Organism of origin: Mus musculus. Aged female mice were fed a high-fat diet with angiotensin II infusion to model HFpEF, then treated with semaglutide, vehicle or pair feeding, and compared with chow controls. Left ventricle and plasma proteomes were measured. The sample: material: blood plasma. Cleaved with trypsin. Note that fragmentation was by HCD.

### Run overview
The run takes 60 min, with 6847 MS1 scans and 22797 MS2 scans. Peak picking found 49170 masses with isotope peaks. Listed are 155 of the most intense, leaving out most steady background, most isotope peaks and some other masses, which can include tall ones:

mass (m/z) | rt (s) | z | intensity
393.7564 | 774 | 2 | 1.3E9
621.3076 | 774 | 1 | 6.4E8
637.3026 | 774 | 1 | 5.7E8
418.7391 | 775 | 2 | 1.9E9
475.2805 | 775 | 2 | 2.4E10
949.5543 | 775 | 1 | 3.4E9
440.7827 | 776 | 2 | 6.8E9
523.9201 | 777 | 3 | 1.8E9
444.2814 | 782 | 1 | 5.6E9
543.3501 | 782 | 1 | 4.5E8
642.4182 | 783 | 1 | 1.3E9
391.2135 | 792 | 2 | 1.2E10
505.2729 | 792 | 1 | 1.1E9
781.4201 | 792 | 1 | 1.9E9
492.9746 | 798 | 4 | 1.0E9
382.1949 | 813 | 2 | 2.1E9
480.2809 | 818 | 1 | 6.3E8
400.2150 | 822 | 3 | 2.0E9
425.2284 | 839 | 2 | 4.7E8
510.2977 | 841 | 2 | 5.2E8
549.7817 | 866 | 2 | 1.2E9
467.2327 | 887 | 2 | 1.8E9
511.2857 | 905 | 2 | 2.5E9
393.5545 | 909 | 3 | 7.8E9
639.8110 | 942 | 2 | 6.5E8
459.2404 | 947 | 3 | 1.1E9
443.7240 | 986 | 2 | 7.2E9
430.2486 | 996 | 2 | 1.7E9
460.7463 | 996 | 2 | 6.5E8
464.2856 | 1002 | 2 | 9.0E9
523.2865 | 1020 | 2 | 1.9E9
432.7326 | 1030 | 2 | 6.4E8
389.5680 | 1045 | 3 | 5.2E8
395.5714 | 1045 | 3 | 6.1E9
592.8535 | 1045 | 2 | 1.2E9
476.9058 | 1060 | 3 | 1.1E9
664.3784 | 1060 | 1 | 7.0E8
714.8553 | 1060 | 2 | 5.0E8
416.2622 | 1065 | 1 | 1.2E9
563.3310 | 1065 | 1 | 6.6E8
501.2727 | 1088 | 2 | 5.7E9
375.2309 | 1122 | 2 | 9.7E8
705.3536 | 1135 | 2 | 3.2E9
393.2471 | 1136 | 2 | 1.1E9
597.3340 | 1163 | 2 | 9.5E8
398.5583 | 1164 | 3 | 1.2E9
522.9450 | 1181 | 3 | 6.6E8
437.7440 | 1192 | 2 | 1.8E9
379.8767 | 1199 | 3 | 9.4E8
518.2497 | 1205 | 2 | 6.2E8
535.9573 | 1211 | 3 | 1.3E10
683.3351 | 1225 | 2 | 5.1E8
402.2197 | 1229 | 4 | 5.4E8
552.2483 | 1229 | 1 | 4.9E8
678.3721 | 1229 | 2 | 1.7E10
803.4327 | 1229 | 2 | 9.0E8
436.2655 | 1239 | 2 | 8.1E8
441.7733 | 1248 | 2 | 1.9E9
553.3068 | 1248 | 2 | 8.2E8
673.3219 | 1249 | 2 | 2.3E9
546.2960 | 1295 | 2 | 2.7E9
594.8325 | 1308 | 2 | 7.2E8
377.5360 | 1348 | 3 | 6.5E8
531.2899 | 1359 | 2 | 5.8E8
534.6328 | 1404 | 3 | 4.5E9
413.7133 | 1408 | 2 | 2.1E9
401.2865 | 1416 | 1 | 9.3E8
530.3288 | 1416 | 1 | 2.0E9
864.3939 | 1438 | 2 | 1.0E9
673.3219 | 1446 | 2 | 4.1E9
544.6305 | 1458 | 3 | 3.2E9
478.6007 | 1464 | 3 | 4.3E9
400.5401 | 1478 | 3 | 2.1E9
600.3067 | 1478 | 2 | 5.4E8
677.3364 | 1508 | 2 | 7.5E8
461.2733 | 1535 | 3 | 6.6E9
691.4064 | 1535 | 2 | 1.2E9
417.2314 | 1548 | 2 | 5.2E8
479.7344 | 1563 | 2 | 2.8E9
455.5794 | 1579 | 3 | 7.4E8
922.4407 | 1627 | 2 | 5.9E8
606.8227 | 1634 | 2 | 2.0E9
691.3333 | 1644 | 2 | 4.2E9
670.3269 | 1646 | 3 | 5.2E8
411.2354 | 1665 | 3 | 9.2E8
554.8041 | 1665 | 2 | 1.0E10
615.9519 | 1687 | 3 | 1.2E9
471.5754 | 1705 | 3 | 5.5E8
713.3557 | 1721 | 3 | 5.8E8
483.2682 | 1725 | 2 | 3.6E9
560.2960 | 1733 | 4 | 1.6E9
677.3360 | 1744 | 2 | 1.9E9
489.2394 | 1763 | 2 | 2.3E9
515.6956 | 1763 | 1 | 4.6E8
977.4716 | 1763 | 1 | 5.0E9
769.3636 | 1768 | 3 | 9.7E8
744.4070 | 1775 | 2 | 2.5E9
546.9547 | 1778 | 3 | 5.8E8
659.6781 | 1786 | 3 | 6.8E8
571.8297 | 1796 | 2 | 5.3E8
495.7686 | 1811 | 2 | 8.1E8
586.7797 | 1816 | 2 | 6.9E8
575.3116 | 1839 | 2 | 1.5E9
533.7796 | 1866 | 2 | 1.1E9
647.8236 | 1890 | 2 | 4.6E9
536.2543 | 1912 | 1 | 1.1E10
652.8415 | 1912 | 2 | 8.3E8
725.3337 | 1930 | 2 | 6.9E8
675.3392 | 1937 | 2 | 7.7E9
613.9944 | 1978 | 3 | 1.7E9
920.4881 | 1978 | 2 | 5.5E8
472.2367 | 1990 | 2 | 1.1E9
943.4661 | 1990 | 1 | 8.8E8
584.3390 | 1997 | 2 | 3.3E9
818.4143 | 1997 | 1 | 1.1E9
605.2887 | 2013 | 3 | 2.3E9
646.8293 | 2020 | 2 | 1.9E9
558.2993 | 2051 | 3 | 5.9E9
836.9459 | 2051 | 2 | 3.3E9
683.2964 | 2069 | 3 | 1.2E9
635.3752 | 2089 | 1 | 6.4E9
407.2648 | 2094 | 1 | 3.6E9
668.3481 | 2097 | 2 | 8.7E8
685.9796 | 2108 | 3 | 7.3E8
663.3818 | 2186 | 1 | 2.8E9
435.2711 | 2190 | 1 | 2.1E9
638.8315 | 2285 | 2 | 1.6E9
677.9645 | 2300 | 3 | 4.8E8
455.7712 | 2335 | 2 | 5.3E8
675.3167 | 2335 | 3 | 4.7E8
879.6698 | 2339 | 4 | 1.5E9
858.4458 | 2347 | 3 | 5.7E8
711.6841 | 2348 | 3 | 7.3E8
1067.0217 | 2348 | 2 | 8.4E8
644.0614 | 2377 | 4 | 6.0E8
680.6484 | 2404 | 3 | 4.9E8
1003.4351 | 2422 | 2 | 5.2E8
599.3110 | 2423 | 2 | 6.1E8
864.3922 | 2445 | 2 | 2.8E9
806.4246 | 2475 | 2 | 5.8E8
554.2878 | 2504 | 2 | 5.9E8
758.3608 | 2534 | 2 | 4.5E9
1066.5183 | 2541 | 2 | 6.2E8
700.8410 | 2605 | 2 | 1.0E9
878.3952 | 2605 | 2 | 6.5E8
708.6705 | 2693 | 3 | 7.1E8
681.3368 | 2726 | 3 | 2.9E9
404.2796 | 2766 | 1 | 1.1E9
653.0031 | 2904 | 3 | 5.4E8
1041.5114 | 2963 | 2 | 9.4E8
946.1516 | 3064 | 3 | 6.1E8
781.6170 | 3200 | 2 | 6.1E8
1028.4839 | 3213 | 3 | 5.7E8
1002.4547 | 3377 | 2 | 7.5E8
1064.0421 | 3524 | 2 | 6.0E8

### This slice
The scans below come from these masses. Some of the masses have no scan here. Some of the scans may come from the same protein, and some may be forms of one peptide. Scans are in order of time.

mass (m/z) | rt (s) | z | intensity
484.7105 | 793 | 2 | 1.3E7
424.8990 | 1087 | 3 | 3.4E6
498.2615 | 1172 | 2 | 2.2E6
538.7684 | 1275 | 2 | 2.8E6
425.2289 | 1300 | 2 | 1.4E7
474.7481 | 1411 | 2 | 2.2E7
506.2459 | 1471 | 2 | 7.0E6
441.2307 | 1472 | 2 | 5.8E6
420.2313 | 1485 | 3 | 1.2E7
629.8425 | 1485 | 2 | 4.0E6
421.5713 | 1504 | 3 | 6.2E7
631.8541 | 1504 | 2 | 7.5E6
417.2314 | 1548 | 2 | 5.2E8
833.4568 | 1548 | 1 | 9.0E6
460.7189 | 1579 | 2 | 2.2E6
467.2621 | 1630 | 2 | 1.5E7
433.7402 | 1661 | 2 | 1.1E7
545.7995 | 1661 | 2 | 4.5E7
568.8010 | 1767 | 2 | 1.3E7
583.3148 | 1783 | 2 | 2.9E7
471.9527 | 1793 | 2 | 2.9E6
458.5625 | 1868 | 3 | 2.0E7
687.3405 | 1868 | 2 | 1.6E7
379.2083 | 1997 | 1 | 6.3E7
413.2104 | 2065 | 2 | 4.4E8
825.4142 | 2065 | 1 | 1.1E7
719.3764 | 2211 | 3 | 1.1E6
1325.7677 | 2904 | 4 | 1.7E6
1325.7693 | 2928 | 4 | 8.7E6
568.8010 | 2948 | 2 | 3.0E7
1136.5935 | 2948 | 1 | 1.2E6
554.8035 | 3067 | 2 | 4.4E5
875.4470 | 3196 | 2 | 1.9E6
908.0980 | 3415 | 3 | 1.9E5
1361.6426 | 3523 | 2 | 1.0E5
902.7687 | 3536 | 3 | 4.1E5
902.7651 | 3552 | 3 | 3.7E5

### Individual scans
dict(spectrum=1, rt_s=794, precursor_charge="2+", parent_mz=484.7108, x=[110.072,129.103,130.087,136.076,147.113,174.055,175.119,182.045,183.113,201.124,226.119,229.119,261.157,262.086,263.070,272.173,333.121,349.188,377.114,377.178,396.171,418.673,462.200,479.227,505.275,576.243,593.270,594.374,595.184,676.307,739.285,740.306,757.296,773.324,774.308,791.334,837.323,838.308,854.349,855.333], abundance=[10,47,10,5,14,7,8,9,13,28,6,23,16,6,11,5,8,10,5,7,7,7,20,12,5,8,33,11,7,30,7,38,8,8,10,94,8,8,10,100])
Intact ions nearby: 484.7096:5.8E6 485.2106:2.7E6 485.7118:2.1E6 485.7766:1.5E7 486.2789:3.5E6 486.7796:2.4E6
Likeliest peptide: IDM[Oxidation]NW[Dioxidation]NK
Est. probability: 90%
Source protein: Sucrase-isomaltase, intestinal (Mgam, A0A571BF69)
Identified fragments: 129.10 -> y1-H2O; 130.09 -> y1-NH3; 147.11 -> y1; 201.12 -> a2; 229.12 -> b2; 261.16 -> y2; 262.09 -> M[Oxidation]N internal; 263.07 -> DM[Oxidation] internal; 333.12 -> NW[Dioxidation] internal; 377.11 -> DM[Oxidation]N internal; 462.20 -> y3-NH3; 479.23 -> y3; 576.24 -> y4-NH3; 593.27 -> y4; 595.18 -> DM[Oxidation]NW[Dioxidation] internal; 676.31 -> y5-CH4SO; 740.31 -> y5; 791.33 -> y6-CH4SO; 837.32 -> y6-H2O; 838.31 -> y6-NH3; 855.33 -> y6

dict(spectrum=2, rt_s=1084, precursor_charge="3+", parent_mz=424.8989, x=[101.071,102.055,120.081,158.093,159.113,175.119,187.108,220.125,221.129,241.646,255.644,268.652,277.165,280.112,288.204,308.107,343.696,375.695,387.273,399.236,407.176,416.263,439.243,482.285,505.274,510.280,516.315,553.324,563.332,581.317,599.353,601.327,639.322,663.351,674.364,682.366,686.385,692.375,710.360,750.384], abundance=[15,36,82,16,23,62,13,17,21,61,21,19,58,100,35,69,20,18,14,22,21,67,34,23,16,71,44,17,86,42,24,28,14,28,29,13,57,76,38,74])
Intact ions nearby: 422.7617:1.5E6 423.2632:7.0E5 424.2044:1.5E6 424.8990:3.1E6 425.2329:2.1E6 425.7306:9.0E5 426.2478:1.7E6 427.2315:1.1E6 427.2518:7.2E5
Likeliest peptide: APRNAAEFQLR
Est. probability: 99%
Source protein: Alpha-1B-glycoprotein (A1bg, Q19LI2)
Identified fragments: 101.07 -> Imm-Q; 102.06 -> Imm-E; 120.08 -> Imm-F; 158.09 -> y1-NH3; 175.12 -> y1; 220.13 -> b4^2; 255.64 -> b5^2; 288.20 -> y2; 399.24 -> y3-NH3; 416.26 -> y3; 439.24 -> b4; 482.29 -> a5; 510.28 -> b5; 553.32 -> a6; 563.33 -> y4; 581.32 -> b6; 601.33 -> y10^2; 639.32 -> PRNAAE internal; 674.36 -> y5-H2O; 682.37 -> a7; 692.38 -> y5; 710.36 -> b7
Further peaks fit a co-eluting peptide: VSM[Oxidation]ELVR [z=2] - 187.11 -> b2; 387.27 -> y3; 516.32 -> y4; 663.35 -> y5; 750.38 -> y6

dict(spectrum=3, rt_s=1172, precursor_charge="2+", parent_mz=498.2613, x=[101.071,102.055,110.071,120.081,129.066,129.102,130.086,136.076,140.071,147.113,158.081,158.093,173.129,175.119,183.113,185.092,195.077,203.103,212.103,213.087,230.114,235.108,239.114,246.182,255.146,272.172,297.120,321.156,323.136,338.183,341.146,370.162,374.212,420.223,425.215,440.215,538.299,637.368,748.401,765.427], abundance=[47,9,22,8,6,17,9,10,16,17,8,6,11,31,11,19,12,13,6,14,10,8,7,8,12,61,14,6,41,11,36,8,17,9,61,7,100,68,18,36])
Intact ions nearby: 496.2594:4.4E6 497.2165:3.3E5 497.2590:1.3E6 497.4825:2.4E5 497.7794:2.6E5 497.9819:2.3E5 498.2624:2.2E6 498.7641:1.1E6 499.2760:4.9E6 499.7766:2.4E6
Likeliest peptide: ETQVLSYR
Est. probability: 99%
Source protein: Alpha-1B-glycoprotein (A1bg, Q19LI2)
Identified fragments: 101.07 -> Imm-Q; 102.06 -> a1; 136.08 -> Imm-Y; 158.09 -> y1-NH3; 175.12 -> y1; 203.10 -> a2; 212.10 -> TQ-H2O internal; 213.09 -> b2-H2O; 230.11 -> TQ internal; 321.16 -> y2-NH3; 338.18 -> y2; 341.15 -> b3-H2O; 374.21 -> y6-H2O^2; 425.22 -> y3; 440.22 -> b4-H2O; 538.30 -> y4; 637.37 -> y5; 748.40 -> y6-NH3; 765.43 -> y6

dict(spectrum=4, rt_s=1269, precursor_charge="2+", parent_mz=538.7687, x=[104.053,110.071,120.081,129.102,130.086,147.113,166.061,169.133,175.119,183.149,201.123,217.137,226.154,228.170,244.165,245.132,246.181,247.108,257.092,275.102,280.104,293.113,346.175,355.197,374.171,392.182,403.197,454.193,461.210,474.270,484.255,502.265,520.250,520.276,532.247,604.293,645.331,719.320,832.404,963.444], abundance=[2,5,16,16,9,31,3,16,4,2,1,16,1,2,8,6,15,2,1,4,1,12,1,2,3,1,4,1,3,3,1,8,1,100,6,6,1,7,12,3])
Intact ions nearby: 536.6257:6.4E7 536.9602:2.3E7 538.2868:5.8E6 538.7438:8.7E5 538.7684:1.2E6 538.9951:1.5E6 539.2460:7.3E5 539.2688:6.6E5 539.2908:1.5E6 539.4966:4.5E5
Likeliest peptide: LMLDSGSEPK
Est. probability: 99%
Source protein: Alpha-1B-glycoprotein (A1bg, Q19LI2)
Identified fragments: 104.05 -> Imm-M; 129.10 -> y1-H2O; 130.09 -> y1-NH3; 147.11 -> y1; 217.14 -> a2; 226.15 -> y2-H2O; 244.17 -> y2; 245.13 -> b2; 355.20 -> y3-H2O; 604.29 -> y6; 719.32 -> y7; 832.40 -> y8; 963.44 -> y9

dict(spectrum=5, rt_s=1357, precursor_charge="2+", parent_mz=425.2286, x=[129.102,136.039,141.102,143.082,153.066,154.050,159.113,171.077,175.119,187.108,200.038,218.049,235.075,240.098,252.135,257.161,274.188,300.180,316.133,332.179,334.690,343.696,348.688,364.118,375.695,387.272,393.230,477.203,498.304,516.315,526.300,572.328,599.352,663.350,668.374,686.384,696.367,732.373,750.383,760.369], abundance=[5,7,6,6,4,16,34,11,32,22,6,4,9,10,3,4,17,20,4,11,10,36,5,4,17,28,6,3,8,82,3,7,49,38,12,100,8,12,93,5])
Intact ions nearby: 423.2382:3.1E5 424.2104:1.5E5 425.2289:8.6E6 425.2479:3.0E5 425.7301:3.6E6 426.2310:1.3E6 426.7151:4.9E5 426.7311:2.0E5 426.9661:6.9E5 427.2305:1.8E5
Likeliest peptide: VSM[Oxidation]ELVR
Est. probability: 99%
Source protein: Alpha-1B-glycoprotein (A1bg, Q19LI2)
Identified fragments: 159.11 -> a2; 175.12 -> y1; 187.11 -> b2; 235.08 -> SM[Oxidation] internal; 257.16 -> y2-NH3; 274.19 -> y2; 300.18 -> y5-CH4SO^2; 316.13 -> b3-H2O; 332.18 -> y5^2; 343.70 -> y6-CH4SO^2; 364.12 -> SM[Oxidation]E internal; 375.70 -> y6^2; 387.27 -> y3; 393.23 -> p-CH4SO^2; 477.20 -> SM[Oxidation]EL internal; 498.30 -> y4-H2O; 516.32 -> y4; 599.35 -> y5-CH4SO; 663.35 -> y5; 686.38 -> y6-CH4SO; 732.37 -> y6-H2O; 750.38 -> y6

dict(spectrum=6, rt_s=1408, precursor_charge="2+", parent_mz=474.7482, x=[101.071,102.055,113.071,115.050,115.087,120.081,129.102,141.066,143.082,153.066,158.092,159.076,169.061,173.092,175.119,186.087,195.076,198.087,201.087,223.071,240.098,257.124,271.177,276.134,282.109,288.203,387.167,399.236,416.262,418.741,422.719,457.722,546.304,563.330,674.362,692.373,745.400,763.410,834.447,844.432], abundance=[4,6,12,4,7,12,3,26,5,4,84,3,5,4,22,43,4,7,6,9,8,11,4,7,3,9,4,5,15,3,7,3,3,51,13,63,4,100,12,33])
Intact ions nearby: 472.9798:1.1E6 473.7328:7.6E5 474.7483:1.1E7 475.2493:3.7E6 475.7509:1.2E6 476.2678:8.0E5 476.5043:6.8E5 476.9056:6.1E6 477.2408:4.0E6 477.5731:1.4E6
Relative to scan 2, the neutral mass is about 324.19 Da lighter. Recurring here: that scan's y1, y2, y3, y4 and y5. Moved by the same mass: that scan's b5 to 186.09 (b2 here), b6 to 257.12 (b3 here).
Likeliest peptide: NAAEFQLR
Est. probability: 99%
Source protein: Alpha-1B-glycoprotein (A1bg, Q19LI2)
Identified fragments: 101.07 -> Imm-Q; 102.06 -> Imm-E; 115.09 -> AA-CO internal; 120.08 -> Imm-F; 143.08 -> AA internal; 158.09 -> a2; 169.06 -> b2-NH3; 173.09 -> AE-CO internal; 175.12 -> y1; 186.09 -> b2; 201.09 -> AE internal; 240.10 -> b3-NH3; 257.12 -> b3; 271.18 -> y2-NH3; 276.13 -> FQ internal; 288.20 -> y2; 399.24 -> y3-NH3; 416.26 -> y3; 546.30 -> y4-NH3; 563.33 -> y4; 674.36 -> y5-H2O; 692.37 -> y5; 745.40 -> y6-H2O; 763.41 -> y6; 834.45 -> y7

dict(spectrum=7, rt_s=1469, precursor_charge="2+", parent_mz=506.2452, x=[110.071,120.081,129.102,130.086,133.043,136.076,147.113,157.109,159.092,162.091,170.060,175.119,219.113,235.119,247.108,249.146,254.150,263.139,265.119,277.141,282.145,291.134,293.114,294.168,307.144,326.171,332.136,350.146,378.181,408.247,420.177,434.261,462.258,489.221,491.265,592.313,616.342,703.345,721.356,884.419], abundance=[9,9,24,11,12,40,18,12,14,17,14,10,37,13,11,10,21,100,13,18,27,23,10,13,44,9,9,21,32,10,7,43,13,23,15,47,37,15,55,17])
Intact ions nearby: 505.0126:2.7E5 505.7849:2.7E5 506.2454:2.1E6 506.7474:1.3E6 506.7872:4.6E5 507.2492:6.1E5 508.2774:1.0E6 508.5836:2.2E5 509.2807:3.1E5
Likeliest peptide: [Delta:H(2)C(2)]-TYETLAC[Carbamidomethyl]K
Est. probability: 80%
Source protein: Alpha-1B-glycoprotein (A1bg, Q19LI2), if the peptide is right
Identified fragments: 129.10 -> y1-H2O; 130.09 -> y1-NH3; 133.04 -> Imm-C(cam); 136.08 -> Imm-Y; 147.11 -> y1; 263.14 -> a2; 265.12 -> YE-CO internal; 291.13 -> b2; 293.11 -> YE internal; 307.14 -> y2; 378.18 -> y3; 420.18 -> b3; 491.27 -> y4; 592.31 -> y5; 703.35 -> y6-H2O; 721.36 -> y6; 884.42 -> y7

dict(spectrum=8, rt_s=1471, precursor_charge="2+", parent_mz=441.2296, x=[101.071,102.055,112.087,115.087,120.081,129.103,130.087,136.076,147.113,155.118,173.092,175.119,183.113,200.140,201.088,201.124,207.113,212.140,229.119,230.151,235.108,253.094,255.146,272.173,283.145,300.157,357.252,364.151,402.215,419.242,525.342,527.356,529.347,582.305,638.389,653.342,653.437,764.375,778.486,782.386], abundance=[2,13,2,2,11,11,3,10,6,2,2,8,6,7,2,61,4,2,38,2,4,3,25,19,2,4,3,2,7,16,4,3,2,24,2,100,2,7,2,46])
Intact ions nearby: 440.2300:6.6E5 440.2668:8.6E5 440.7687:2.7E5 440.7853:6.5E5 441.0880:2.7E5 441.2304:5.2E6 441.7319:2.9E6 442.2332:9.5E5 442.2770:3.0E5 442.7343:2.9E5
Likeliest peptide: VEAYFPR
Est. probability: 99%
Source protein: Sucrase-isomaltase, intestinal (Mgam, A0A571BF69)
Identified fragments: 102.06 -> Imm-E; 112.09 -> Imm-R-NH3; 120.08 -> Imm-F; 136.08 -> Imm-Y; 173.09 -> EA-CO internal; 175.12 -> y1; 201.09 -> EA internal; 201.12 -> a2; 207.11 -> AY-CO internal; 229.12 -> b2; 235.11 -> AY internal; 255.15 -> y2-NH3; 272.17 -> y2; 283.15 -> y4-NH3^2; 300.16 -> b3; 364.15 -> EAY internal; 402.22 -> y3-NH3; 419.24 -> y3; 582.31 -> y4; 653.34 -> y5; 764.38 -> y6-H2O; 782.39 -> y6

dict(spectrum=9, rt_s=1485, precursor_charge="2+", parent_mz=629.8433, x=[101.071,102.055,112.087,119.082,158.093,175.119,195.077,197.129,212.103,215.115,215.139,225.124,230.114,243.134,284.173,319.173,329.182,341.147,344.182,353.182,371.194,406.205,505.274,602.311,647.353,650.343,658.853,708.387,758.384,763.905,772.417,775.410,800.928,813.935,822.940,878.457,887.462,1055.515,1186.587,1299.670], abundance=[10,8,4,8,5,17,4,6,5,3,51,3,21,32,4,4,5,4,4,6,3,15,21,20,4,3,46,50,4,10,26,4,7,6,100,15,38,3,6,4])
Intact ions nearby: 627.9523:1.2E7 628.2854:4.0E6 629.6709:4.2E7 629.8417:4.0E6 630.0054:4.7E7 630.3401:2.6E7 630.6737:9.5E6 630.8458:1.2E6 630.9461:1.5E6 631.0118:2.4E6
Likeliest peptide: ELQLQVTYHK
Est. probability: 98%
Source protein: Sucrase-isomaltase, intestinal (Mgam, A0A571BF69)
Identified fragments: 101.07 -> Imm-Q; 102.06 -> a1; 215.14 -> a2; 225.12 -> b2-H2O; 243.13 -> b2; 284.17 -> y2; 329.18 -> QVT internal; 353.18 -> b3-H2O; 371.19 -> b3; 647.35 -> y5; 758.38 -> y6-NH3; 775.41 -> y6

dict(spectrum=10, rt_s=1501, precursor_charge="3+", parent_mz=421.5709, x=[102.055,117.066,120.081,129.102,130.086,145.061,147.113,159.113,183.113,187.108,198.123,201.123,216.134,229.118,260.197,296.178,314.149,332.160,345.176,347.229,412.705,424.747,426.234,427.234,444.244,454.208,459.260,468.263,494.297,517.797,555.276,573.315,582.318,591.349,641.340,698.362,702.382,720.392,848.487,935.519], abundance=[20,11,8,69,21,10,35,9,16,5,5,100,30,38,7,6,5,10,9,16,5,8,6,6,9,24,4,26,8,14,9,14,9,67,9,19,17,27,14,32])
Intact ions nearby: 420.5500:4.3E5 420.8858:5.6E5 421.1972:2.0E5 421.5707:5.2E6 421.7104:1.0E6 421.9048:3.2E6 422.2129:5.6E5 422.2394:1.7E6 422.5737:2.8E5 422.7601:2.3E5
Likeliest peptide: VEVSKEPFSIK
Est. probability: 99%
Source protein: Sucrase-isomaltase, intestinal (Mgam, A0A571BF69)
Identified fragments: 102.06 -> Imm-E; 120.08 -> Imm-F; 129.10 -> y1-H2O; 130.09 -> y1-NH3; 147.11 -> y1; 159.11 -> VS-CO internal; 187.11 -> VS internal; 198.12 -> SK-H2O internal; 201.12 -> a2; 216.13 -> SK internal; 229.12 -> b2; 260.20 -> y2; 296.18 -> y5^2; 314.15 -> PFS-H2O internal; 332.16 -> PFS internal; 345.18 -> SKE internal; 347.23 -> y3; 424.75 -> y7^2; 444.24 -> EVSK internal; 459.26 -> y8-H2O^2; 468.26 -> y8^2; 494.30 -> y4; 517.80 -> y9^2; 573.32 -> y10-H2O^2; 582.32 -> y10^2; 591.35 -> y5; 702.38 -> y6-H2O; 720.39 -> y6; 848.49 -> y7; 935.52 -> y8

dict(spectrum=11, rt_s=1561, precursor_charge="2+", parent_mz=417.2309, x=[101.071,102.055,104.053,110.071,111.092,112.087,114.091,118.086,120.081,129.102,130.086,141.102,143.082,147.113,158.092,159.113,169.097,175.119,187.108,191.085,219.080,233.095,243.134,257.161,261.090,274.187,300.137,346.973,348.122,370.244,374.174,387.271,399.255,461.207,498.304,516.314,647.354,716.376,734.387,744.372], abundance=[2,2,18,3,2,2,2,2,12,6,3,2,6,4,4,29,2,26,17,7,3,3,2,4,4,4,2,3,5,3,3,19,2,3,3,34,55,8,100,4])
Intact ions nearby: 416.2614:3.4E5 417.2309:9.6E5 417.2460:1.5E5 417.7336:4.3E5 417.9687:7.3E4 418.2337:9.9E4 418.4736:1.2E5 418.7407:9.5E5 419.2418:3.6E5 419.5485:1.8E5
Against scan 5, this peptide measures about 16.00 Da lighter. Shared peaks include that scan's b2, y1, y2, y3 and y4. Moved by the same mass: scan 5's y5 to 647.35, y6 to 734.39.
Likeliest peptide: VSMELVR
Est. probability: 99%
Source protein: Alpha-1B-glycoprotein (A1bg, Q19LI2)
Identified fragments: 102.06 -> Imm-E; 104.05 -> Imm-M; 112.09 -> Imm-R-NH3; 158.09 -> y1-NH3; 159.11 -> a2; 169.10 -> b2-H2O; 175.12 -> y1; 187.11 -> b2; 191.09 -> SM-CO internal; 219.08 -> SM internal; 233.10 -> ME-CO internal; 243.13 -> EL internal; 257.16 -> y2-NH3; 261.09 -> ME internal; 274.19 -> y2; 300.14 -> b3-H2O; 348.12 -> SME internal; 370.24 -> y3-NH3; 374.17 -> MEL internal; 387.27 -> y3; 461.21 -> SMEL internal; 498.30 -> y4-H2O; 516.31 -> y4; 647.35 -> y5; 716.38 -> y6-H2O; 734.39 -> y6

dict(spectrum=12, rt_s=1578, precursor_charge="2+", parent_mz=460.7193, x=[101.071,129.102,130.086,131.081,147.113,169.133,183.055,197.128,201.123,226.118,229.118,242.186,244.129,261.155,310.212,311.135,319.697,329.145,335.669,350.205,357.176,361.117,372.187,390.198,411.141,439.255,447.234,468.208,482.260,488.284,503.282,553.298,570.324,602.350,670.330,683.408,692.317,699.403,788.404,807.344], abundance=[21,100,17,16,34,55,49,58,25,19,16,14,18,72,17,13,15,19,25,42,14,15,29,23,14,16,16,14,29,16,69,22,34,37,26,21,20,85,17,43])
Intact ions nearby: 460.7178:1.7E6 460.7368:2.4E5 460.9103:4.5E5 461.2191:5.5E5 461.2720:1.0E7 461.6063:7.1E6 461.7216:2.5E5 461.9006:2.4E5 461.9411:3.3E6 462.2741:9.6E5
Compared with scan 1, this peptide measures about 47.98 Da lighter. The peaks in common include that scan's b2, y1 and y2. Shifted by that mass: that scan's y5 to 692.32, y6 to 807.34.
Likeliest peptide: IDMNWNK
Est. probability: 99%
Source protein: Sucrase-isomaltase, intestinal (Mgam, A0A571BF69)
Identified fragments: 129.10 -> y1-H2O; 130.09 -> y1-NH3; 147.11 -> y1; 201.12 -> a2; 229.12 -> b2; 244.13 -> y2-NH3; 261.16 -> y2; 361.12 -> DMN internal; 447.23 -> y3; 692.32 -> y5; 807.34 -> y6
Further peaks fit a co-eluting peptide: LKEAQLPVIENK [z=3] - 242.19 -> b2; 390.20 -> y3; 503.28 -> y4; 570.32 -> b5; 602.35 -> y5; 683.41 -> b6; 699.40 -> y6

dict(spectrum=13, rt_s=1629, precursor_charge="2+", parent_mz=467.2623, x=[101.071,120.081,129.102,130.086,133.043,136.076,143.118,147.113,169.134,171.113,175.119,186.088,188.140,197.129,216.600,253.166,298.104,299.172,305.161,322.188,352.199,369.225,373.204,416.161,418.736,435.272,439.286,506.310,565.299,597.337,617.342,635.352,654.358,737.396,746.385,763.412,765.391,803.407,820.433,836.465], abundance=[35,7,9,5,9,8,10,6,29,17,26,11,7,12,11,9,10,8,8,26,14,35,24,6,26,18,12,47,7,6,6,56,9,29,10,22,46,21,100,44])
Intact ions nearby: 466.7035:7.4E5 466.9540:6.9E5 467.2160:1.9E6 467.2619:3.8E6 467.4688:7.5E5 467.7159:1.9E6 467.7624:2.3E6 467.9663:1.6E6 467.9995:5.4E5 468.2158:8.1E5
Likeliest peptide: LGQEAIFR
Est. probability: 99%
Source protein: Alpha-1B-glycoprotein (A1bg, Q19LI2)
Identified fragments: 101.07 -> Imm-Q; 120.08 -> Imm-F; 143.12 -> a2; 171.11 -> b2; 175.12 -> y1; 186.09 -> GQ internal; 299.17 -> b3; 305.16 -> y2-NH3; 322.19 -> y2; 373.20 -> y6-H2O^2; 435.27 -> y3; 506.31 -> y4; 617.34 -> y5-H2O; 635.35 -> y5; 746.39 -> y6-NH3; 763.41 -> y6; 803.41 -> y7-NH3; 820.43 -> y7

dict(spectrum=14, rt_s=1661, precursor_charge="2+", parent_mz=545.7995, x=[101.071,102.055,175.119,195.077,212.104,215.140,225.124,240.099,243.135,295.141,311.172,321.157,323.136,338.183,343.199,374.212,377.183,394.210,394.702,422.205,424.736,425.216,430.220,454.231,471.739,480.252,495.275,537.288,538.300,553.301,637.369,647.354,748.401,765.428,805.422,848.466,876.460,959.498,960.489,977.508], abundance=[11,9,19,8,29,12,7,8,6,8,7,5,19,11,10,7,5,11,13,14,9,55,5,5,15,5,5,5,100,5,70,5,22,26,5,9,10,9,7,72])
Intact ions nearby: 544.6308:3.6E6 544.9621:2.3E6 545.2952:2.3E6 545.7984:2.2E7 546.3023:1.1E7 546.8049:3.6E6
Against scan 3, the neutral mass is about 95.08 Da heavier. Recurring here: scan 3's y1, y2, y3, y4, y5 and y6.
Likeliest peptide: LET[Dehydrated]QVLSYR
Est. probability: 90%
Source protein: Alpha-1B-glycoprotein (A1bg, Q19LI2)
Identified fragments: 101.07 -> Imm-Q; 102.06 -> Imm-E; 175.12 -> y1; 212.10 -> T[Dehydrated]Q internal; 215.14 -> a2; 225.12 -> b2-H2O; 243.14 -> b2; 311.17 -> T[Dehydrated]QV internal; 321.16 -> y2-NH3; 338.18 -> y2; 374.21 -> y6-H2O^2; 424.74 -> y7^2; 425.22 -> y3; 454.23 -> b4; 480.25 -> y8-H2O^2; 537.29 -> p-NH3^2; 538.30 -> y4; 553.30 -> b5; 637.37 -> y5; 748.40 -> y6-NH3; 765.43 -> y6; 848.47 -> y7; 959.50 -> y8-H2O; 960.49 -> y8-NH3; 977.51 -> y8

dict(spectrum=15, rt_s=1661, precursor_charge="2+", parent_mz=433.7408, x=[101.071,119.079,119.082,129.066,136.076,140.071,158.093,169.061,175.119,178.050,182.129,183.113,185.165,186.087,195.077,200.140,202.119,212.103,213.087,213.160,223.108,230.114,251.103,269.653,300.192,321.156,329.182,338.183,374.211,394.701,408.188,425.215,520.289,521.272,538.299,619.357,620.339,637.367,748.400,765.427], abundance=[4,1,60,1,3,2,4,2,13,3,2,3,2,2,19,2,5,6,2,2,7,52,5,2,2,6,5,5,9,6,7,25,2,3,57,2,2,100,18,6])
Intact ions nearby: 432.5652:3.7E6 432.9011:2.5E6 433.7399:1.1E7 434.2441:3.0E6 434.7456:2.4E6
Compared with scan 3, this peptide measures about 129.04 Da lighter. The peaks in common include scan 3's y1, y2, y3, y4, y5 and y6.
Likeliest peptide: TQVLSYR
Est. probability: 99%
Source protein: Alpha-1B-glycoprotein (A1bg, Q19LI2)
Identified fragments: 101.07 -> Imm-Q; 136.08 -> Imm-Y; 158.09 -> y1-NH3; 175.12 -> y1; 185.17 -> VL-CO internal; 202.12 -> a2; 212.10 -> b2-H2O; 213.09 -> b2-NH3; 213.16 -> VL internal; 223.11 -> SY-CO internal; 230.11 -> b2; 251.10 -> SY internal; 269.65 -> y4^2; 300.19 -> VLS internal; 321.16 -> y2-NH3; 329.18 -> b3; 338.18 -> y2; 374.21 -> y6-H2O^2; 408.19 -> y3-NH3; 425.22 -> y3; 520.29 -> y4-H2O; 521.27 -> y4-NH3; 538.30 -> y4; 619.36 -> y5-H2O; 620.34 -> y5-NH3; 637.37 -> y5; 748.40 -> y6-NH3; 765.43 -> y6

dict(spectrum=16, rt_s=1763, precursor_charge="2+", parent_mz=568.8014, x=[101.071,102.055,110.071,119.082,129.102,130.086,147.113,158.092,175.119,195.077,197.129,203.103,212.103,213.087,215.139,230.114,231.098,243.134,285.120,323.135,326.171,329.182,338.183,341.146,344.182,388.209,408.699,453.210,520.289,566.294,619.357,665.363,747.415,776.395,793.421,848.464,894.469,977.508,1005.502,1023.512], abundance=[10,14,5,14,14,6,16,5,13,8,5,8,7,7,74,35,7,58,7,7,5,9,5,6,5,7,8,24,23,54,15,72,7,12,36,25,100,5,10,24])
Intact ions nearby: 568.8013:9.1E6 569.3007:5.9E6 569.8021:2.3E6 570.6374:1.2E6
Relative to scan 14, this peptide measures about 46.00 Da heavier. Recurring here: that scan's b2, y1 and y2. Shifted by that mass: that scan's y7 to 894.47, y8 to 1023.51.
Likeliest peptide: LETQVLS[Formyl]YR
Est. probability: 90%
Source protein: Alpha-1B-glycoprotein (A1bg, Q19LI2)
Identified fragments: 101.07 -> Imm-Q; 102.06 -> Imm-E; 158.09 -> y1-NH3; 175.12 -> y1; 203.10 -> ET-CO internal; 212.10 -> TQ-H2O internal; 213.09 -> ET-H2O internal; 215.14 -> a2; 230.11 -> TQ internal; 231.10 -> ET internal; 243.13 -> b2; 326.17 -> b3-H2O; 329.18 -> TQV internal; 338.18 -> y2; 344.18 -> b3; 388.21 -> y6-H2O^2; 453.21 -> y3; 566.29 -> y4; 665.36 -> y5; 776.40 -> y6-NH3; 793.42 -> y6; 894.47 -> y7; 1005.50 -> y8-H2O; 1023.51 -> y8

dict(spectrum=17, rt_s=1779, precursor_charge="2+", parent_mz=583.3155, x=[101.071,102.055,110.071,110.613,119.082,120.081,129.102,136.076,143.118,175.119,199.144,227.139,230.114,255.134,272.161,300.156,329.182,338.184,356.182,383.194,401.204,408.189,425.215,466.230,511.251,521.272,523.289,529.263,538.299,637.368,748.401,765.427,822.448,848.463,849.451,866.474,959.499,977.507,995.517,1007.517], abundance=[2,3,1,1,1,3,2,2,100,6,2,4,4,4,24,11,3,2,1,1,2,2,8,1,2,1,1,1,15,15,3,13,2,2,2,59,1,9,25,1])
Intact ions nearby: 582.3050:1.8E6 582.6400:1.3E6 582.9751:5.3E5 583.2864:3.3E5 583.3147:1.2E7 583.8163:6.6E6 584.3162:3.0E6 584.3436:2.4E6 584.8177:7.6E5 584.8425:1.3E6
Compared with scan 14, this peptide measures about 75.03 Da heavier. Shared peaks include that scan's y1, y2, y3, y4, y5 and y6. Moved by the same mass: scan 14's b4 to 529.26.
Likeliest peptide: [Carbamidomethyl]-LETQVLSYR
Est. probability: 85%
Source protein: Alpha-1B-glycoprotein (A1bg, Q19LI2)
Identified fragments: 101.07 -> Imm-Q; 102.06 -> Imm-E; 136.08 -> Imm-Y; 143.12 -> a1; 175.12 -> y1; 230.11 -> TQ internal; 272.16 -> a2; 300.16 -> b2; 329.18 -> TQV internal; 338.18 -> y2; 383.19 -> b3-H2O; 401.20 -> b3; 408.19 -> y3-NH3; 425.22 -> y3; 511.25 -> b4-H2O; 521.27 -> y4-NH3; 529.26 -> b4; 538.30 -> y4; 637.37 -> y5; 748.40 -> y6-NH3; 765.43 -> y6; 848.46 -> y7-H2O; 849.45 -> y7-NH3; 866.47 -> y7; 977.51 -> y8-H2O; 995.52 -> y8

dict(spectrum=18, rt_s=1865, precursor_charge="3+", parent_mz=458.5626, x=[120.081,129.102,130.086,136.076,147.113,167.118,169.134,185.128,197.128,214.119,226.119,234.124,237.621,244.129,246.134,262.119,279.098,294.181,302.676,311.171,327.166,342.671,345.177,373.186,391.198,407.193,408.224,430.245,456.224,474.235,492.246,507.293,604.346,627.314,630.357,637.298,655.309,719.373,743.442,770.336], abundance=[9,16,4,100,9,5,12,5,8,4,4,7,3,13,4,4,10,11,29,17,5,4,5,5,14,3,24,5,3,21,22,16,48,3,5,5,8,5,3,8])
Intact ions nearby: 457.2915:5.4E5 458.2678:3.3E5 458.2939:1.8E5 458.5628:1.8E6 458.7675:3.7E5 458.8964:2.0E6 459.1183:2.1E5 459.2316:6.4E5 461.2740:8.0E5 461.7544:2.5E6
Likeliest peptide: KDFTYDPVNFK
Est. probability: 99%
Source protein: Sucrase-isomaltase, intestinal (Mgam, A0A571BF69)
Identified fragments: 120.08 -> Imm-F; 129.10 -> y1-H2O; 130.09 -> y1-NH3; 136.08 -> Imm-Y; 147.11 -> y1; 169.13 -> PV-CO internal; 197.13 -> PV internal; 214.12 -> VN internal; 226.12 -> b2-H2O; 234.12 -> NF-CO internal; 237.62 -> b4-H2O^2; 244.13 -> b2; 262.12 -> NF internal; 279.10 -> YD internal; 294.18 -> y2; 302.68 -> y5^2; 311.17 -> PVN internal; 373.19 -> b3-H2O; 391.20 -> b3; 408.22 -> y3; 474.24 -> b4-H2O; 492.25 -> b4; 507.29 -> y4; 604.35 -> y5; 627.31 -> a5; 637.30 -> b5-H2O; 655.31 -> b5; 719.37 -> y6; 770.34 -> b6

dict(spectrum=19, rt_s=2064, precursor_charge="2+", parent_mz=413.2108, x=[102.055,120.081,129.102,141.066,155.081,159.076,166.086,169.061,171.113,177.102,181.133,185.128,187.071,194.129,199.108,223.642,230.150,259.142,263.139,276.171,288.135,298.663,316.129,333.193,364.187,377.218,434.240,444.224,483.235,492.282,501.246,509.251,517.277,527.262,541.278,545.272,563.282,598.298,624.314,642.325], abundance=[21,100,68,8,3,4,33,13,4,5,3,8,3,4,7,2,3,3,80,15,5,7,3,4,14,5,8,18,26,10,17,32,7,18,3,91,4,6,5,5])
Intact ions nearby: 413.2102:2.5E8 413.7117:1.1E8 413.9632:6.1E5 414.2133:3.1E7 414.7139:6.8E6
Likeliest peptide: EGFKTPF
Est. probability: 99%
Source protein: Alpha-1B-glycoprotein (A1bg, Q19LI2)
Identified fragments: 102.06 -> a1; 120.08 -> Imm-F; 159.08 -> a2; 166.09 -> y1; 169.06 -> b2-H2O; 171.11 -> TP-CO internal; 187.07 -> b2; 199.11 -> TP internal; 230.15 -> KT internal; 263.14 -> y2; 276.17 -> FK internal; 316.13 -> b3-H2O; 333.19 -> GFK internal; 364.19 -> y3; 377.22 -> FKT internal; 434.24 -> GFKT internal; 444.22 -> b4-H2O; 492.28 -> y4; 545.27 -> b5-H2O; 563.28 -> b5; 642.33 -> b6-H2O

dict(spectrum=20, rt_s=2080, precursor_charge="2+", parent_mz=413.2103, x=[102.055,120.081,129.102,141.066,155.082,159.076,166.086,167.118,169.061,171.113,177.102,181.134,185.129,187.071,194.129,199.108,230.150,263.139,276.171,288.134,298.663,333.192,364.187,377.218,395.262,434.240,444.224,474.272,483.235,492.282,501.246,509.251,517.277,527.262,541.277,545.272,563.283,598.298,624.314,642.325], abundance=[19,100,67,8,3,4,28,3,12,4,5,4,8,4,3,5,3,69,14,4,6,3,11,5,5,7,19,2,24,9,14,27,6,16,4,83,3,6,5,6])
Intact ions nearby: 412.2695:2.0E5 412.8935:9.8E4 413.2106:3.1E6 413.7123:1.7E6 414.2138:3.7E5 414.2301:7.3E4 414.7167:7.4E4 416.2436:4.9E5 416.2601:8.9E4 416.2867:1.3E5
The same precursor as scan 19 and at about the same time. The peaks in common include scan 19's b2, b5, y1, y2, y3 and y4.
Likeliest peptide: EGFKTPF
Est. probability: 99%
Source protein: Alpha-1B-glycoprotein (A1bg, Q19LI2)
Identified fragments: 102.06 -> a1; 120.08 -> Imm-F; 159.08 -> a2; 166.09 -> y1; 169.06 -> b2-H2O; 171.11 -> TP-CO internal; 187.07 -> b2; 199.11 -> TP internal; 230.15 -> KT internal; 263.14 -> y2; 276.17 -> FK internal; 333.19 -> GFK internal; 364.19 -> y3; 377.22 -> FKT internal; 434.24 -> GFKT internal; 444.22 -> b4-H2O; 474.27 -> y4-H2O; 492.28 -> y4; 545.27 -> b5-H2O; 563.28 -> b5; 642.33 -> b6-H2O

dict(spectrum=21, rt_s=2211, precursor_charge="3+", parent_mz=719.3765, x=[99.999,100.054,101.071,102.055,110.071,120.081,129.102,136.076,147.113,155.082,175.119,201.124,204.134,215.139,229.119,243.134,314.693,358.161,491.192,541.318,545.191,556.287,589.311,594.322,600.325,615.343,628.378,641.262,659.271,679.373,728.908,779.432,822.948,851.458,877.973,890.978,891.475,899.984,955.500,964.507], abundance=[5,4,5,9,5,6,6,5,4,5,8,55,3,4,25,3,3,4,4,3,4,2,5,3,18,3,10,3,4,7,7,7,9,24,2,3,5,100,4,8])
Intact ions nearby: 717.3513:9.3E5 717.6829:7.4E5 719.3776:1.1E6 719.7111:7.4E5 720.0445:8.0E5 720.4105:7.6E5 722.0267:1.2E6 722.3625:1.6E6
Likeliest peptide: DLEPGSTVQLRC[Carbamidomethyl]TAPVSGLR
Est. probability: 99%
Source protein: Alpha-1B-glycoprotein (A1bg, Q19LI2)
Identified fragments: 101.07 -> Imm-Q; 102.06 -> Imm-E; 155.08 -> PG internal; 175.12 -> y1; 201.12 -> a2; 215.14 -> LE-CO internal; 229.12 -> b2; 243.13 -> LE internal; 314.69 -> y6^2; 358.16 -> b3; 600.33 -> y17^3; 615.34 -> y11^2; 628.38 -> y6; 679.37 -> y12^2; 728.91 -> y13^2; 779.43 -> y14^2; 822.95 -> y15^2; 851.46 -> y16^2; 890.98 -> y17-H2O^2; 891.48 -> y17-NH3^2; 899.98 -> y17^2; 955.50 -> y18-H2O^2; 964.51 -> y18^2

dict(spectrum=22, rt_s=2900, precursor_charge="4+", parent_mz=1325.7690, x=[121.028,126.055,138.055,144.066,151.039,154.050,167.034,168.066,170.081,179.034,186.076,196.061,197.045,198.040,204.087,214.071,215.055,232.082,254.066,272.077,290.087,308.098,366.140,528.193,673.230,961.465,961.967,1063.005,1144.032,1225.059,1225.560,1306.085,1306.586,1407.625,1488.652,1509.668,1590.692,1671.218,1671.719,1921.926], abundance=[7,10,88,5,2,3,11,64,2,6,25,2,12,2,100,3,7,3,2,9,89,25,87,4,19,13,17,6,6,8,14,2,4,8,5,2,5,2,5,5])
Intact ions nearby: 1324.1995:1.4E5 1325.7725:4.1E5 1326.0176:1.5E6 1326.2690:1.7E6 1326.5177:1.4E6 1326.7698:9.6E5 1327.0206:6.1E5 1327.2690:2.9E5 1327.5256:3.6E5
Likeliest peptide: unassigned

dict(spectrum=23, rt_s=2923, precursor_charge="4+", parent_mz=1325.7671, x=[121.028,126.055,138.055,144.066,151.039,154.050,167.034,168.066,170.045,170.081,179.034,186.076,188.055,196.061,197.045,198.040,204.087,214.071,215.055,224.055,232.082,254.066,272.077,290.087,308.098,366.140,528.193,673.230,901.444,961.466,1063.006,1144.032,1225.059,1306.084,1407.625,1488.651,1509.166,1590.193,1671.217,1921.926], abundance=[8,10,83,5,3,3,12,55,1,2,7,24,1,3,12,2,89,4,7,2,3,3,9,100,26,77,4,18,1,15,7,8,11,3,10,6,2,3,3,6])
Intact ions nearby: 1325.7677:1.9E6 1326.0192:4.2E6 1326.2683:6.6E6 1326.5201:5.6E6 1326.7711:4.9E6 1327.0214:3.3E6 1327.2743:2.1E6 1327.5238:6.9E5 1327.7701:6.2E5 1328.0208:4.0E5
Likeliest peptide: none found

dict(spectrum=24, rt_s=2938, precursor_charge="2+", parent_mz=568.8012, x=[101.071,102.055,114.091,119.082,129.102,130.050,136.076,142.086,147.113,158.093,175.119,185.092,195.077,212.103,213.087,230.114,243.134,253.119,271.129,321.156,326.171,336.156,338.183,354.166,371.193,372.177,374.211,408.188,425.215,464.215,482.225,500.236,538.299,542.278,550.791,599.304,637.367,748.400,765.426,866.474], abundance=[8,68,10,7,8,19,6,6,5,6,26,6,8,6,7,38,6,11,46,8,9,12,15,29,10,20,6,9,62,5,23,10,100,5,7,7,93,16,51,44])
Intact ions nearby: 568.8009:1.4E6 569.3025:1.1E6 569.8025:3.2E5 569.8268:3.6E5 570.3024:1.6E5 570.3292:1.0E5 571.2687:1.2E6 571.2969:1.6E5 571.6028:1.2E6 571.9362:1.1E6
Relative to scan 17, this peptide measures about 29.03 Da lighter. Shared peaks include scan 17's y1, y2, y3, y4, y5, y6 and y7. Moved by the same mass: scan 17's b2 to 271.13, b3 to 372.18, b4 to 500.24.
Likeliest peptide: [Formyl]-LETQVLSYR
Est. probability: 90%
Source protein: Alpha-1B-glycoprotein (A1bg, Q19LI2)
Identified fragments: 101.07 -> Imm-Q; 102.06 -> Imm-E; 114.09 -> a1; 136.08 -> Imm-Y; 142.09 -> b1; 158.09 -> y1-NH3; 175.12 -> y1; 212.10 -> TQ-H2O internal; 230.11 -> TQ internal; 243.13 -> a2; 253.12 -> b2-H2O; 271.13 -> b2; 321.16 -> y2-NH3; 338.18 -> y2; 354.17 -> b3-H2O; 372.18 -> b3; 374.21 -> y6-H2O^2; 408.19 -> y3-NH3; 425.22 -> y3; 482.23 -> b4-H2O; 500.24 -> b4; 538.30 -> y4; 599.30 -> b5; 637.37 -> y5; 748.40 -> y6-NH3; 765.43 -> y6; 866.47 -> y7

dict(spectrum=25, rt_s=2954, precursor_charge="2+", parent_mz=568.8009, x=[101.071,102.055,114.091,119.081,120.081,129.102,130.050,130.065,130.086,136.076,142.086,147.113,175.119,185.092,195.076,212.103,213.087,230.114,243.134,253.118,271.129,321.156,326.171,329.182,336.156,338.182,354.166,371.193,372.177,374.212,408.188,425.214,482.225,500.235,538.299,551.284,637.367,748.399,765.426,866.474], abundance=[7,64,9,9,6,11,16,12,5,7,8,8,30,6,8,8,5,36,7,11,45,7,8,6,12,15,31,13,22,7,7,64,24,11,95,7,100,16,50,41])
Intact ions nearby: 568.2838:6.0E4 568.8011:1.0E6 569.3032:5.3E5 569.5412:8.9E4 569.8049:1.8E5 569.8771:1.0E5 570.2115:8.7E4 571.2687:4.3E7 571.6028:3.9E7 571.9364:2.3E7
The same precursor as scan 24 and at about the same time. The peaks in common include scan 24's b4, y1, y2, y3, y4, y5, y6 and y7.
Likeliest peptide: [Formyl]-LETQVLSYR
Est. probability: 90%
Source protein: Alpha-1B-glycoprotein (A1bg, Q19LI2)
Identified fragments: 101.07 -> Imm-Q; 102.06 -> Imm-E; 114.09 -> a1; 136.08 -> Imm-Y; 142.09 -> b1; 175.12 -> y1; 212.10 -> TQ-H2O internal; 230.11 -> TQ internal; 243.13 -> a2; 253.12 -> b2-H2O; 271.13 -> b2; 321.16 -> y2-NH3; 329.18 -> TQV internal; 338.18 -> y2; 354.17 -> b3-H2O; 372.18 -> b3; 374.21 -> y6-H2O^2; 408.19 -> y3-NH3; 425.21 -> y3; 482.23 -> b4-H2O; 500.24 -> b4; 538.30 -> y4; 637.37 -> y5; 748.40 -> y6-NH3; 765.43 -> y6; 866.47 -> y7

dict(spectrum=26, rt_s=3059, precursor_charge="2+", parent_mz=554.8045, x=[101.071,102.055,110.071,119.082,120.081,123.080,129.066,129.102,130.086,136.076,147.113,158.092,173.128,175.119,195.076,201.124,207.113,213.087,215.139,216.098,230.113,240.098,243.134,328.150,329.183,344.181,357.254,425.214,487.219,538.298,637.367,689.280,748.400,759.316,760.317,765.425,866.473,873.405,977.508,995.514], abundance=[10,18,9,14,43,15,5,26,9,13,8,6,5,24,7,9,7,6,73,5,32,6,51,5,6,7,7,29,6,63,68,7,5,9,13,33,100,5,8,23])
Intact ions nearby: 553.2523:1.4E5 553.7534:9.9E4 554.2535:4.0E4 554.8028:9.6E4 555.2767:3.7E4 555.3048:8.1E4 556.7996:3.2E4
Relative to scan 17, the neutral mass is about 57.02 Da lighter. Shared peaks include that scan's y1, y3, y4, y5, y6, y7 and y8. Moved by the same mass: scan 17's b2 to 243.13, b3 to 344.18.
Likeliest peptide: LETQVLSYR
Est. probability: 99%
Source protein: Alpha-1B-glycoprotein (A1bg, Q19LI2)
Identified fragments: 101.07 -> Imm-Q; 102.06 -> Imm-E; 136.08 -> Imm-Y; 158.09 -> y1-NH3; 173.13 -> LS-CO internal; 175.12 -> y1; 201.12 -> LS internal; 215.14 -> a2; 230.11 -> TQ internal; 243.13 -> b2; 329.18 -> TQV internal; 344.18 -> b3; 425.21 -> y3; 538.30 -> y4; 637.37 -> y5; 748.40 -> y6-NH3; 765.43 -> y6; 866.47 -> y7; 977.51 -> y8-H2O; 995.51 -> y8

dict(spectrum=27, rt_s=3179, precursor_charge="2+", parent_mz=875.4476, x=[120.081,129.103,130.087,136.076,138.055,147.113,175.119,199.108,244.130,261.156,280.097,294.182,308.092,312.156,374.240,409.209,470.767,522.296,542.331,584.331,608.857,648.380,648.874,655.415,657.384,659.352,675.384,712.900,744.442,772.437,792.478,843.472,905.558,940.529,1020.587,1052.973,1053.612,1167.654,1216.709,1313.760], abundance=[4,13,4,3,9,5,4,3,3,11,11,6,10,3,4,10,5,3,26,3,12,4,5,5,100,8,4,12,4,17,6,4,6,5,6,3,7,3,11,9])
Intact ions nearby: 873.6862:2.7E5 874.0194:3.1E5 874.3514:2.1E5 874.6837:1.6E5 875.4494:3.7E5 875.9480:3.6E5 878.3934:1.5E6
Likeliest peptide: C[Trioxidation]GVEPPVDIHLPALNK
Est. probability: 85%
Source protein: Alpha-1B-glycoprotein (A1bg, Q19LI2)
Identified fragments: 129.10 -> y1-H2O; 130.09 -> y1-NH3; 147.11 -> y1; 244.13 -> y2-NH3; 261.16 -> y2; 280.10 -> a3; 294.18 -> PPV internal; 308.09 -> b3; 312.16 -> PVD internal; 374.24 -> y3; 409.21 -> PPVD internal; 522.30 -> PPVDI internal; 542.33 -> y5; 608.86 -> y11^2; 648.38 -> y12-H2O^2; 648.87 -> y12-NH3^2; 655.42 -> y6; 657.38 -> y12^2; 659.35 -> PPVDIH internal; 675.38 -> PVDIHL internal; 712.90 -> y13-H2O^2; 792.48 -> y7; 905.56 -> y8; 1020.59 -> y9; 1216.71 -> y11; 1313.76 -> y12

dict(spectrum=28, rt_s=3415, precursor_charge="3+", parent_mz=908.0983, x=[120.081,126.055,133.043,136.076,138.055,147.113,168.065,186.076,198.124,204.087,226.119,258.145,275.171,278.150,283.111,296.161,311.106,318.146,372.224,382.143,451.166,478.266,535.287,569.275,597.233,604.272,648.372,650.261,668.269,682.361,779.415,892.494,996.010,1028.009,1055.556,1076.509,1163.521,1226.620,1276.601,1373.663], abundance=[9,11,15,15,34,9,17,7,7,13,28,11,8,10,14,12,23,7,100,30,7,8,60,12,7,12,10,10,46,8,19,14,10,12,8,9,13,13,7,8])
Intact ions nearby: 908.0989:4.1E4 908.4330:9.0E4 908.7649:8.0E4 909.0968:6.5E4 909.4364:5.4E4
Likeliest peptide: M[Oxidation]YASQAPPTLC[Carbamidomethyl]LM[Oxidation]GNYLMIYPQK
Est. probability: 99%
Source protein: Alpha-1B-glycoprotein (A1bg, Q19LI2)
Identified fragments: 133.04 -> Imm-C(cam); 136.08 -> Imm-Y; 147.11 -> y1; 198.12 -> PQ-CO internal; 226.12 -> PQ internal; 258.15 -> y2-NH3; 275.17 -> y2; 278.15 -> PPT-H2O internal; 283.11 -> a2; 296.16 -> PPT internal; 311.11 -> b2; 318.15 -> b3-CH4SO; 372.22 -> y3; 382.14 -> b3; 451.17 -> b4-H2O; 535.29 -> y4; 569.28 -> PPTLC[Carbamidomethyl] internal; 597.23 -> b5; 604.27 -> b6-CH4SO; 648.37 -> y5; 650.26 -> b6-H2O; 668.27 -> b6; 682.36 -> PPTLC[Carbamidomethyl]L internal; 779.42 -> y6; 892.49 -> y7; 996.01 -> y17-CH4SO^2; 1028.01 -> y17^2; 1055.56 -> y8; 1076.51 -> b10; 1226.62 -> y10; 1373.66 -> y11

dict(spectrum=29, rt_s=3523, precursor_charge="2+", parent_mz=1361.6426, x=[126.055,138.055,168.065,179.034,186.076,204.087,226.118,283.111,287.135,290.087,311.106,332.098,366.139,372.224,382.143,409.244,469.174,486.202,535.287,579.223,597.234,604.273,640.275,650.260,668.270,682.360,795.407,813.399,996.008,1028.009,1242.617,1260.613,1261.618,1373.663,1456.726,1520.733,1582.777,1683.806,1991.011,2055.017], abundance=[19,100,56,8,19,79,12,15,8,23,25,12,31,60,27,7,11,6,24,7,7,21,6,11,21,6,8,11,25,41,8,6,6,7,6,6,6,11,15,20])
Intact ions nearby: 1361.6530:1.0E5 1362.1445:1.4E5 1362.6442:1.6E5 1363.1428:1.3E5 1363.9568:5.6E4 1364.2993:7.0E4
Same neutral mass as scan 28, at another charge, but 2 min later. A modification may sit on another residue here, which would move the fragments between the two sites. Shared peaks include scan 28's b2, b3, b5, b6, y3, y4, y11 and y17^2.
Likeliest peptide: M[Oxidation]YASQAPPTLC[Carbamidomethyl]LMGNYLM[Oxidation]IYPQK
Est. probability: 90%
Source protein: Alpha-1B-glycoprotein (A1bg, Q19LI2)
Identified fragments: 283.11 -> a2; 287.14 -> ASQ internal; 311.11 -> b2; 372.22 -> y3; 382.14 -> b3; 409.24 -> PPTL internal; 469.17 -> b4; 535.29 -> y4; 579.22 -> b5-H2O; 597.23 -> b5; 604.27 -> b6-CH4SO; 640.28 -> a6; 650.26 -> b6-H2O; 668.27 -> b6; 682.36 -> PPTLC[Carbamidomethyl]L internal; 795.41 -> y6; 996.01 -> y17-CH4SO^2; 1028.01 -> y17^2; 1242.62 -> y10; 1373.66 -> y11; 1582.78 -> y13-CH4SO; 1991.01 -> y17-CH4SO; 2055.02 -> y17

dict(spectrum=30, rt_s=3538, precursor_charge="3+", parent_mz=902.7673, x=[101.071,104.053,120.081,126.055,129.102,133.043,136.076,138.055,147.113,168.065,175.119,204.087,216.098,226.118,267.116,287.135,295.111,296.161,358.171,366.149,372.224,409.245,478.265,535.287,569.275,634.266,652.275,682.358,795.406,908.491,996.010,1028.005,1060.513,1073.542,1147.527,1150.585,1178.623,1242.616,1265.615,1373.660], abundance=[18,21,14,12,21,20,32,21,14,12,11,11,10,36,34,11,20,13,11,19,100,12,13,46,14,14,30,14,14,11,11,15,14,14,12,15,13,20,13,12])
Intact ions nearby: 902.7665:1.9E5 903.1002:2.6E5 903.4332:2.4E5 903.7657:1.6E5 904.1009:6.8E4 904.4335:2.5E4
Compared with scan 29, the neutral mass is about 15.99 Da lighter. Shared peaks include scan 29's y3, y4, y6, y10, y11 and y17^2. Shifted by that mass: scan 29's b2 to 295.11, b3 to 366.15, b6 to 652.28.
Likeliest peptide: MYASQAPPTLC[Carbamidomethyl]LMGNYLM[Oxidation]IYPQK
Est. probability: 99%
Source protein: Alpha-1B-glycoprotein (A1bg, Q19LI2)
Identified fragments: 101.07 -> Imm-Q; 104.05 -> Imm-M; 129.10 -> y1-H2O; 133.04 -> Imm-C(cam); 136.08 -> Imm-Y; 147.11 -> y1; 216.10 -> SQ internal; 226.12 -> PQ internal; 267.12 -> a2; 287.14 -> ASQ internal; 295.11 -> b2; 296.16 -> PPT internal; 358.17 -> ASQA internal; 366.15 -> b3; 372.22 -> y3; 409.25 -> PPTL internal; 535.29 -> y4; 569.28 -> PPTLC[Carbamidomethyl] internal; 634.27 -> b6-H2O; 652.28 -> b6; 682.36 -> PPTLC[Carbamidomethyl]L internal; 795.41 -> y6; 908.49 -> y7; 996.01 -> y17-CH4SO^2; 1028.01 -> y17^2; 1060.51 -> b10; 1178.62 -> y10-CH4SO; 1242.62 -> y10; 1373.66 -> y11

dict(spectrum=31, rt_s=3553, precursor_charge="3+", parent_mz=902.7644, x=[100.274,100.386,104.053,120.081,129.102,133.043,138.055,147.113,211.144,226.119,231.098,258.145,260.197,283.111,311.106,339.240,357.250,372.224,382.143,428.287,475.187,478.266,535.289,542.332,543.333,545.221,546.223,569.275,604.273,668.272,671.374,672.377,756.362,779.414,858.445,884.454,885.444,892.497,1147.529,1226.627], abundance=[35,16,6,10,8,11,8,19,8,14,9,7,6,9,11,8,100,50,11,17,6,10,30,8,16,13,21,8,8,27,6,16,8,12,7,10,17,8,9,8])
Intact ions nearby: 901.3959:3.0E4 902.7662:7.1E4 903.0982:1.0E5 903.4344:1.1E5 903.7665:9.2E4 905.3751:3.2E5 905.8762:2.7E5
The same precursor as scan 30 and at about the same time. A modification may sit on another residue here, which would move the fragments between the two sites. The peaks in common include scan 30's y1, y3 and y4.
Likeliest peptide: M[Oxidation]YASQAPPTLC[Carbamidomethyl]LMGNYLMIYPQK
Est. probability: 90%
Source protein: Alpha-1B-glycoprotein (A1bg, Q19LI2)
Identified fragments: 104.05 -> Imm-M; 129.10 -> y1-H2O; 133.04 -> Imm-C(cam); 147.11 -> y1; 258.15 -> y2-NH3; 283.11 -> a2; 311.11 -> b2; 372.22 -> y3; 382.14 -> b3; 535.29 -> y4; 569.28 -> PPTLC[Carbamidomethyl] internal; 604.27 -> b6-CH4SO; 668.27 -> b6; 779.41 -> y6; 892.50 -> y7; 1226.63 -> y10

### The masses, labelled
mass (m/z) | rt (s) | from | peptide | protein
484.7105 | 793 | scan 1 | IDM[Oxidation]NW[Dioxidation]NK | Mgam
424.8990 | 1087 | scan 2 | APRNAAEFQLR | A1bg
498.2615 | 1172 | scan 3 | ETQVLSYR | A1bg
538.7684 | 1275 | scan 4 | LMLDSGSEPK | A1bg
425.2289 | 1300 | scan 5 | VSM[Oxidation]ELVR | A1bg
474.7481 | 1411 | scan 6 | NAAEFQLR | A1bg
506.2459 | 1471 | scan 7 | [Delta:H(2)C(2)]-TYETLAC[Carbamidomethyl]K (uncertain) | A1bg, if the peptide is right
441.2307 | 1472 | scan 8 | VEAYFPR | Mgam
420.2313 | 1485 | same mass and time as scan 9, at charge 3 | ELQLQVTYHK | Mgam
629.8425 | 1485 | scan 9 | ELQLQVTYHK | Mgam
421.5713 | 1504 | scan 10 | VEVSKEPFSIK | Mgam
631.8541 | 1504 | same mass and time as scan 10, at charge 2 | VEVSKEPFSIK | Mgam
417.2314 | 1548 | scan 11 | VSMELVR | A1bg
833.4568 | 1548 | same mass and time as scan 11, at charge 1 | VSMELVR | A1bg
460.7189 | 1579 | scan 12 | IDMNWNK | Mgam
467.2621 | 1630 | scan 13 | LGQEAIFR | A1bg
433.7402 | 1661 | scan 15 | TQVLSYR | A1bg
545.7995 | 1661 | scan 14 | LET[Dehydrated]QVLSYR | A1bg
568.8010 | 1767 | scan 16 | LETQVLS[Formyl]YR | A1bg
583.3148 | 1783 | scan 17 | [Carbamidomethyl]-LETQVLSYR | A1bg
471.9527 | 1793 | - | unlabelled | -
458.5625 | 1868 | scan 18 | KDFTYDPVNFK | Mgam
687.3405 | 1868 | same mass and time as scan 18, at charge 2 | KDFTYDPVNFK | Mgam
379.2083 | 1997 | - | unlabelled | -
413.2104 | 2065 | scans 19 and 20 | EGFKTPF | A1bg
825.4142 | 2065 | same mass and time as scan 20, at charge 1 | EGFKTPF | A1bg
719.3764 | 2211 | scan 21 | DLEPGSTVQLRC[Carbamidomethyl]TAPVSGLR | A1bg
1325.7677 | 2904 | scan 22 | unlabelled | -
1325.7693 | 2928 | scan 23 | unlabelled | -
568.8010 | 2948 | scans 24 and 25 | [Formyl]-LETQVLSYR | A1bg
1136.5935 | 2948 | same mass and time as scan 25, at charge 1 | [Formyl]-LETQVLSYR | A1bg
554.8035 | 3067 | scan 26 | LETQVLSYR | A1bg
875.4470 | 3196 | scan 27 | C[Trioxidation]GVEPPVDIHLPALNK | A1bg
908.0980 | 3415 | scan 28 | M[Oxidation]YASQAPPTLC[Carbamidomethyl]LM[Oxidation]GNYLMIYPQK | A1bg
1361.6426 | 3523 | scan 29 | M[Oxidation]YASQAPPTLC[Carbamidomethyl]LMGNYLM[Oxidation]IYPQK | A1bg
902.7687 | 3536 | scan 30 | MYASQAPPTLC[Carbamidomethyl]LMGNYLM[Oxidation]IYPQK | A1bg
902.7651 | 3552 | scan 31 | M[Oxidation]YASQAPPTLC[Carbamidomethyl]LMGNYLMIYPQK | A1bg

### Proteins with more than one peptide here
- Scans 1, 8, 9, 10, 12 and 18: 5 peptides of Sucrase-isomaltase, intestinal (Mgam, A0A571BF69). These scans cover residues 191-201, 395-405, 2800-2809, 2907-2913 and 3436-3442 of its 3616 residues.
- Scans 2, 3, 4, 5, 6, 11, 13, 14, 15, 16, 17, 19, 20, 21, 24, 25, 26, 27, 28, 29, 30 and 31: 12 peptides of Alpha-1B-glycoprotein (A1bg, Q19LI2). These scans cover residues 21-30, 72-80, 98-113, 216-238, 247-257, 332-351, 433-440 and 448-461 of its 512 residues. Scan 7 may belong here too.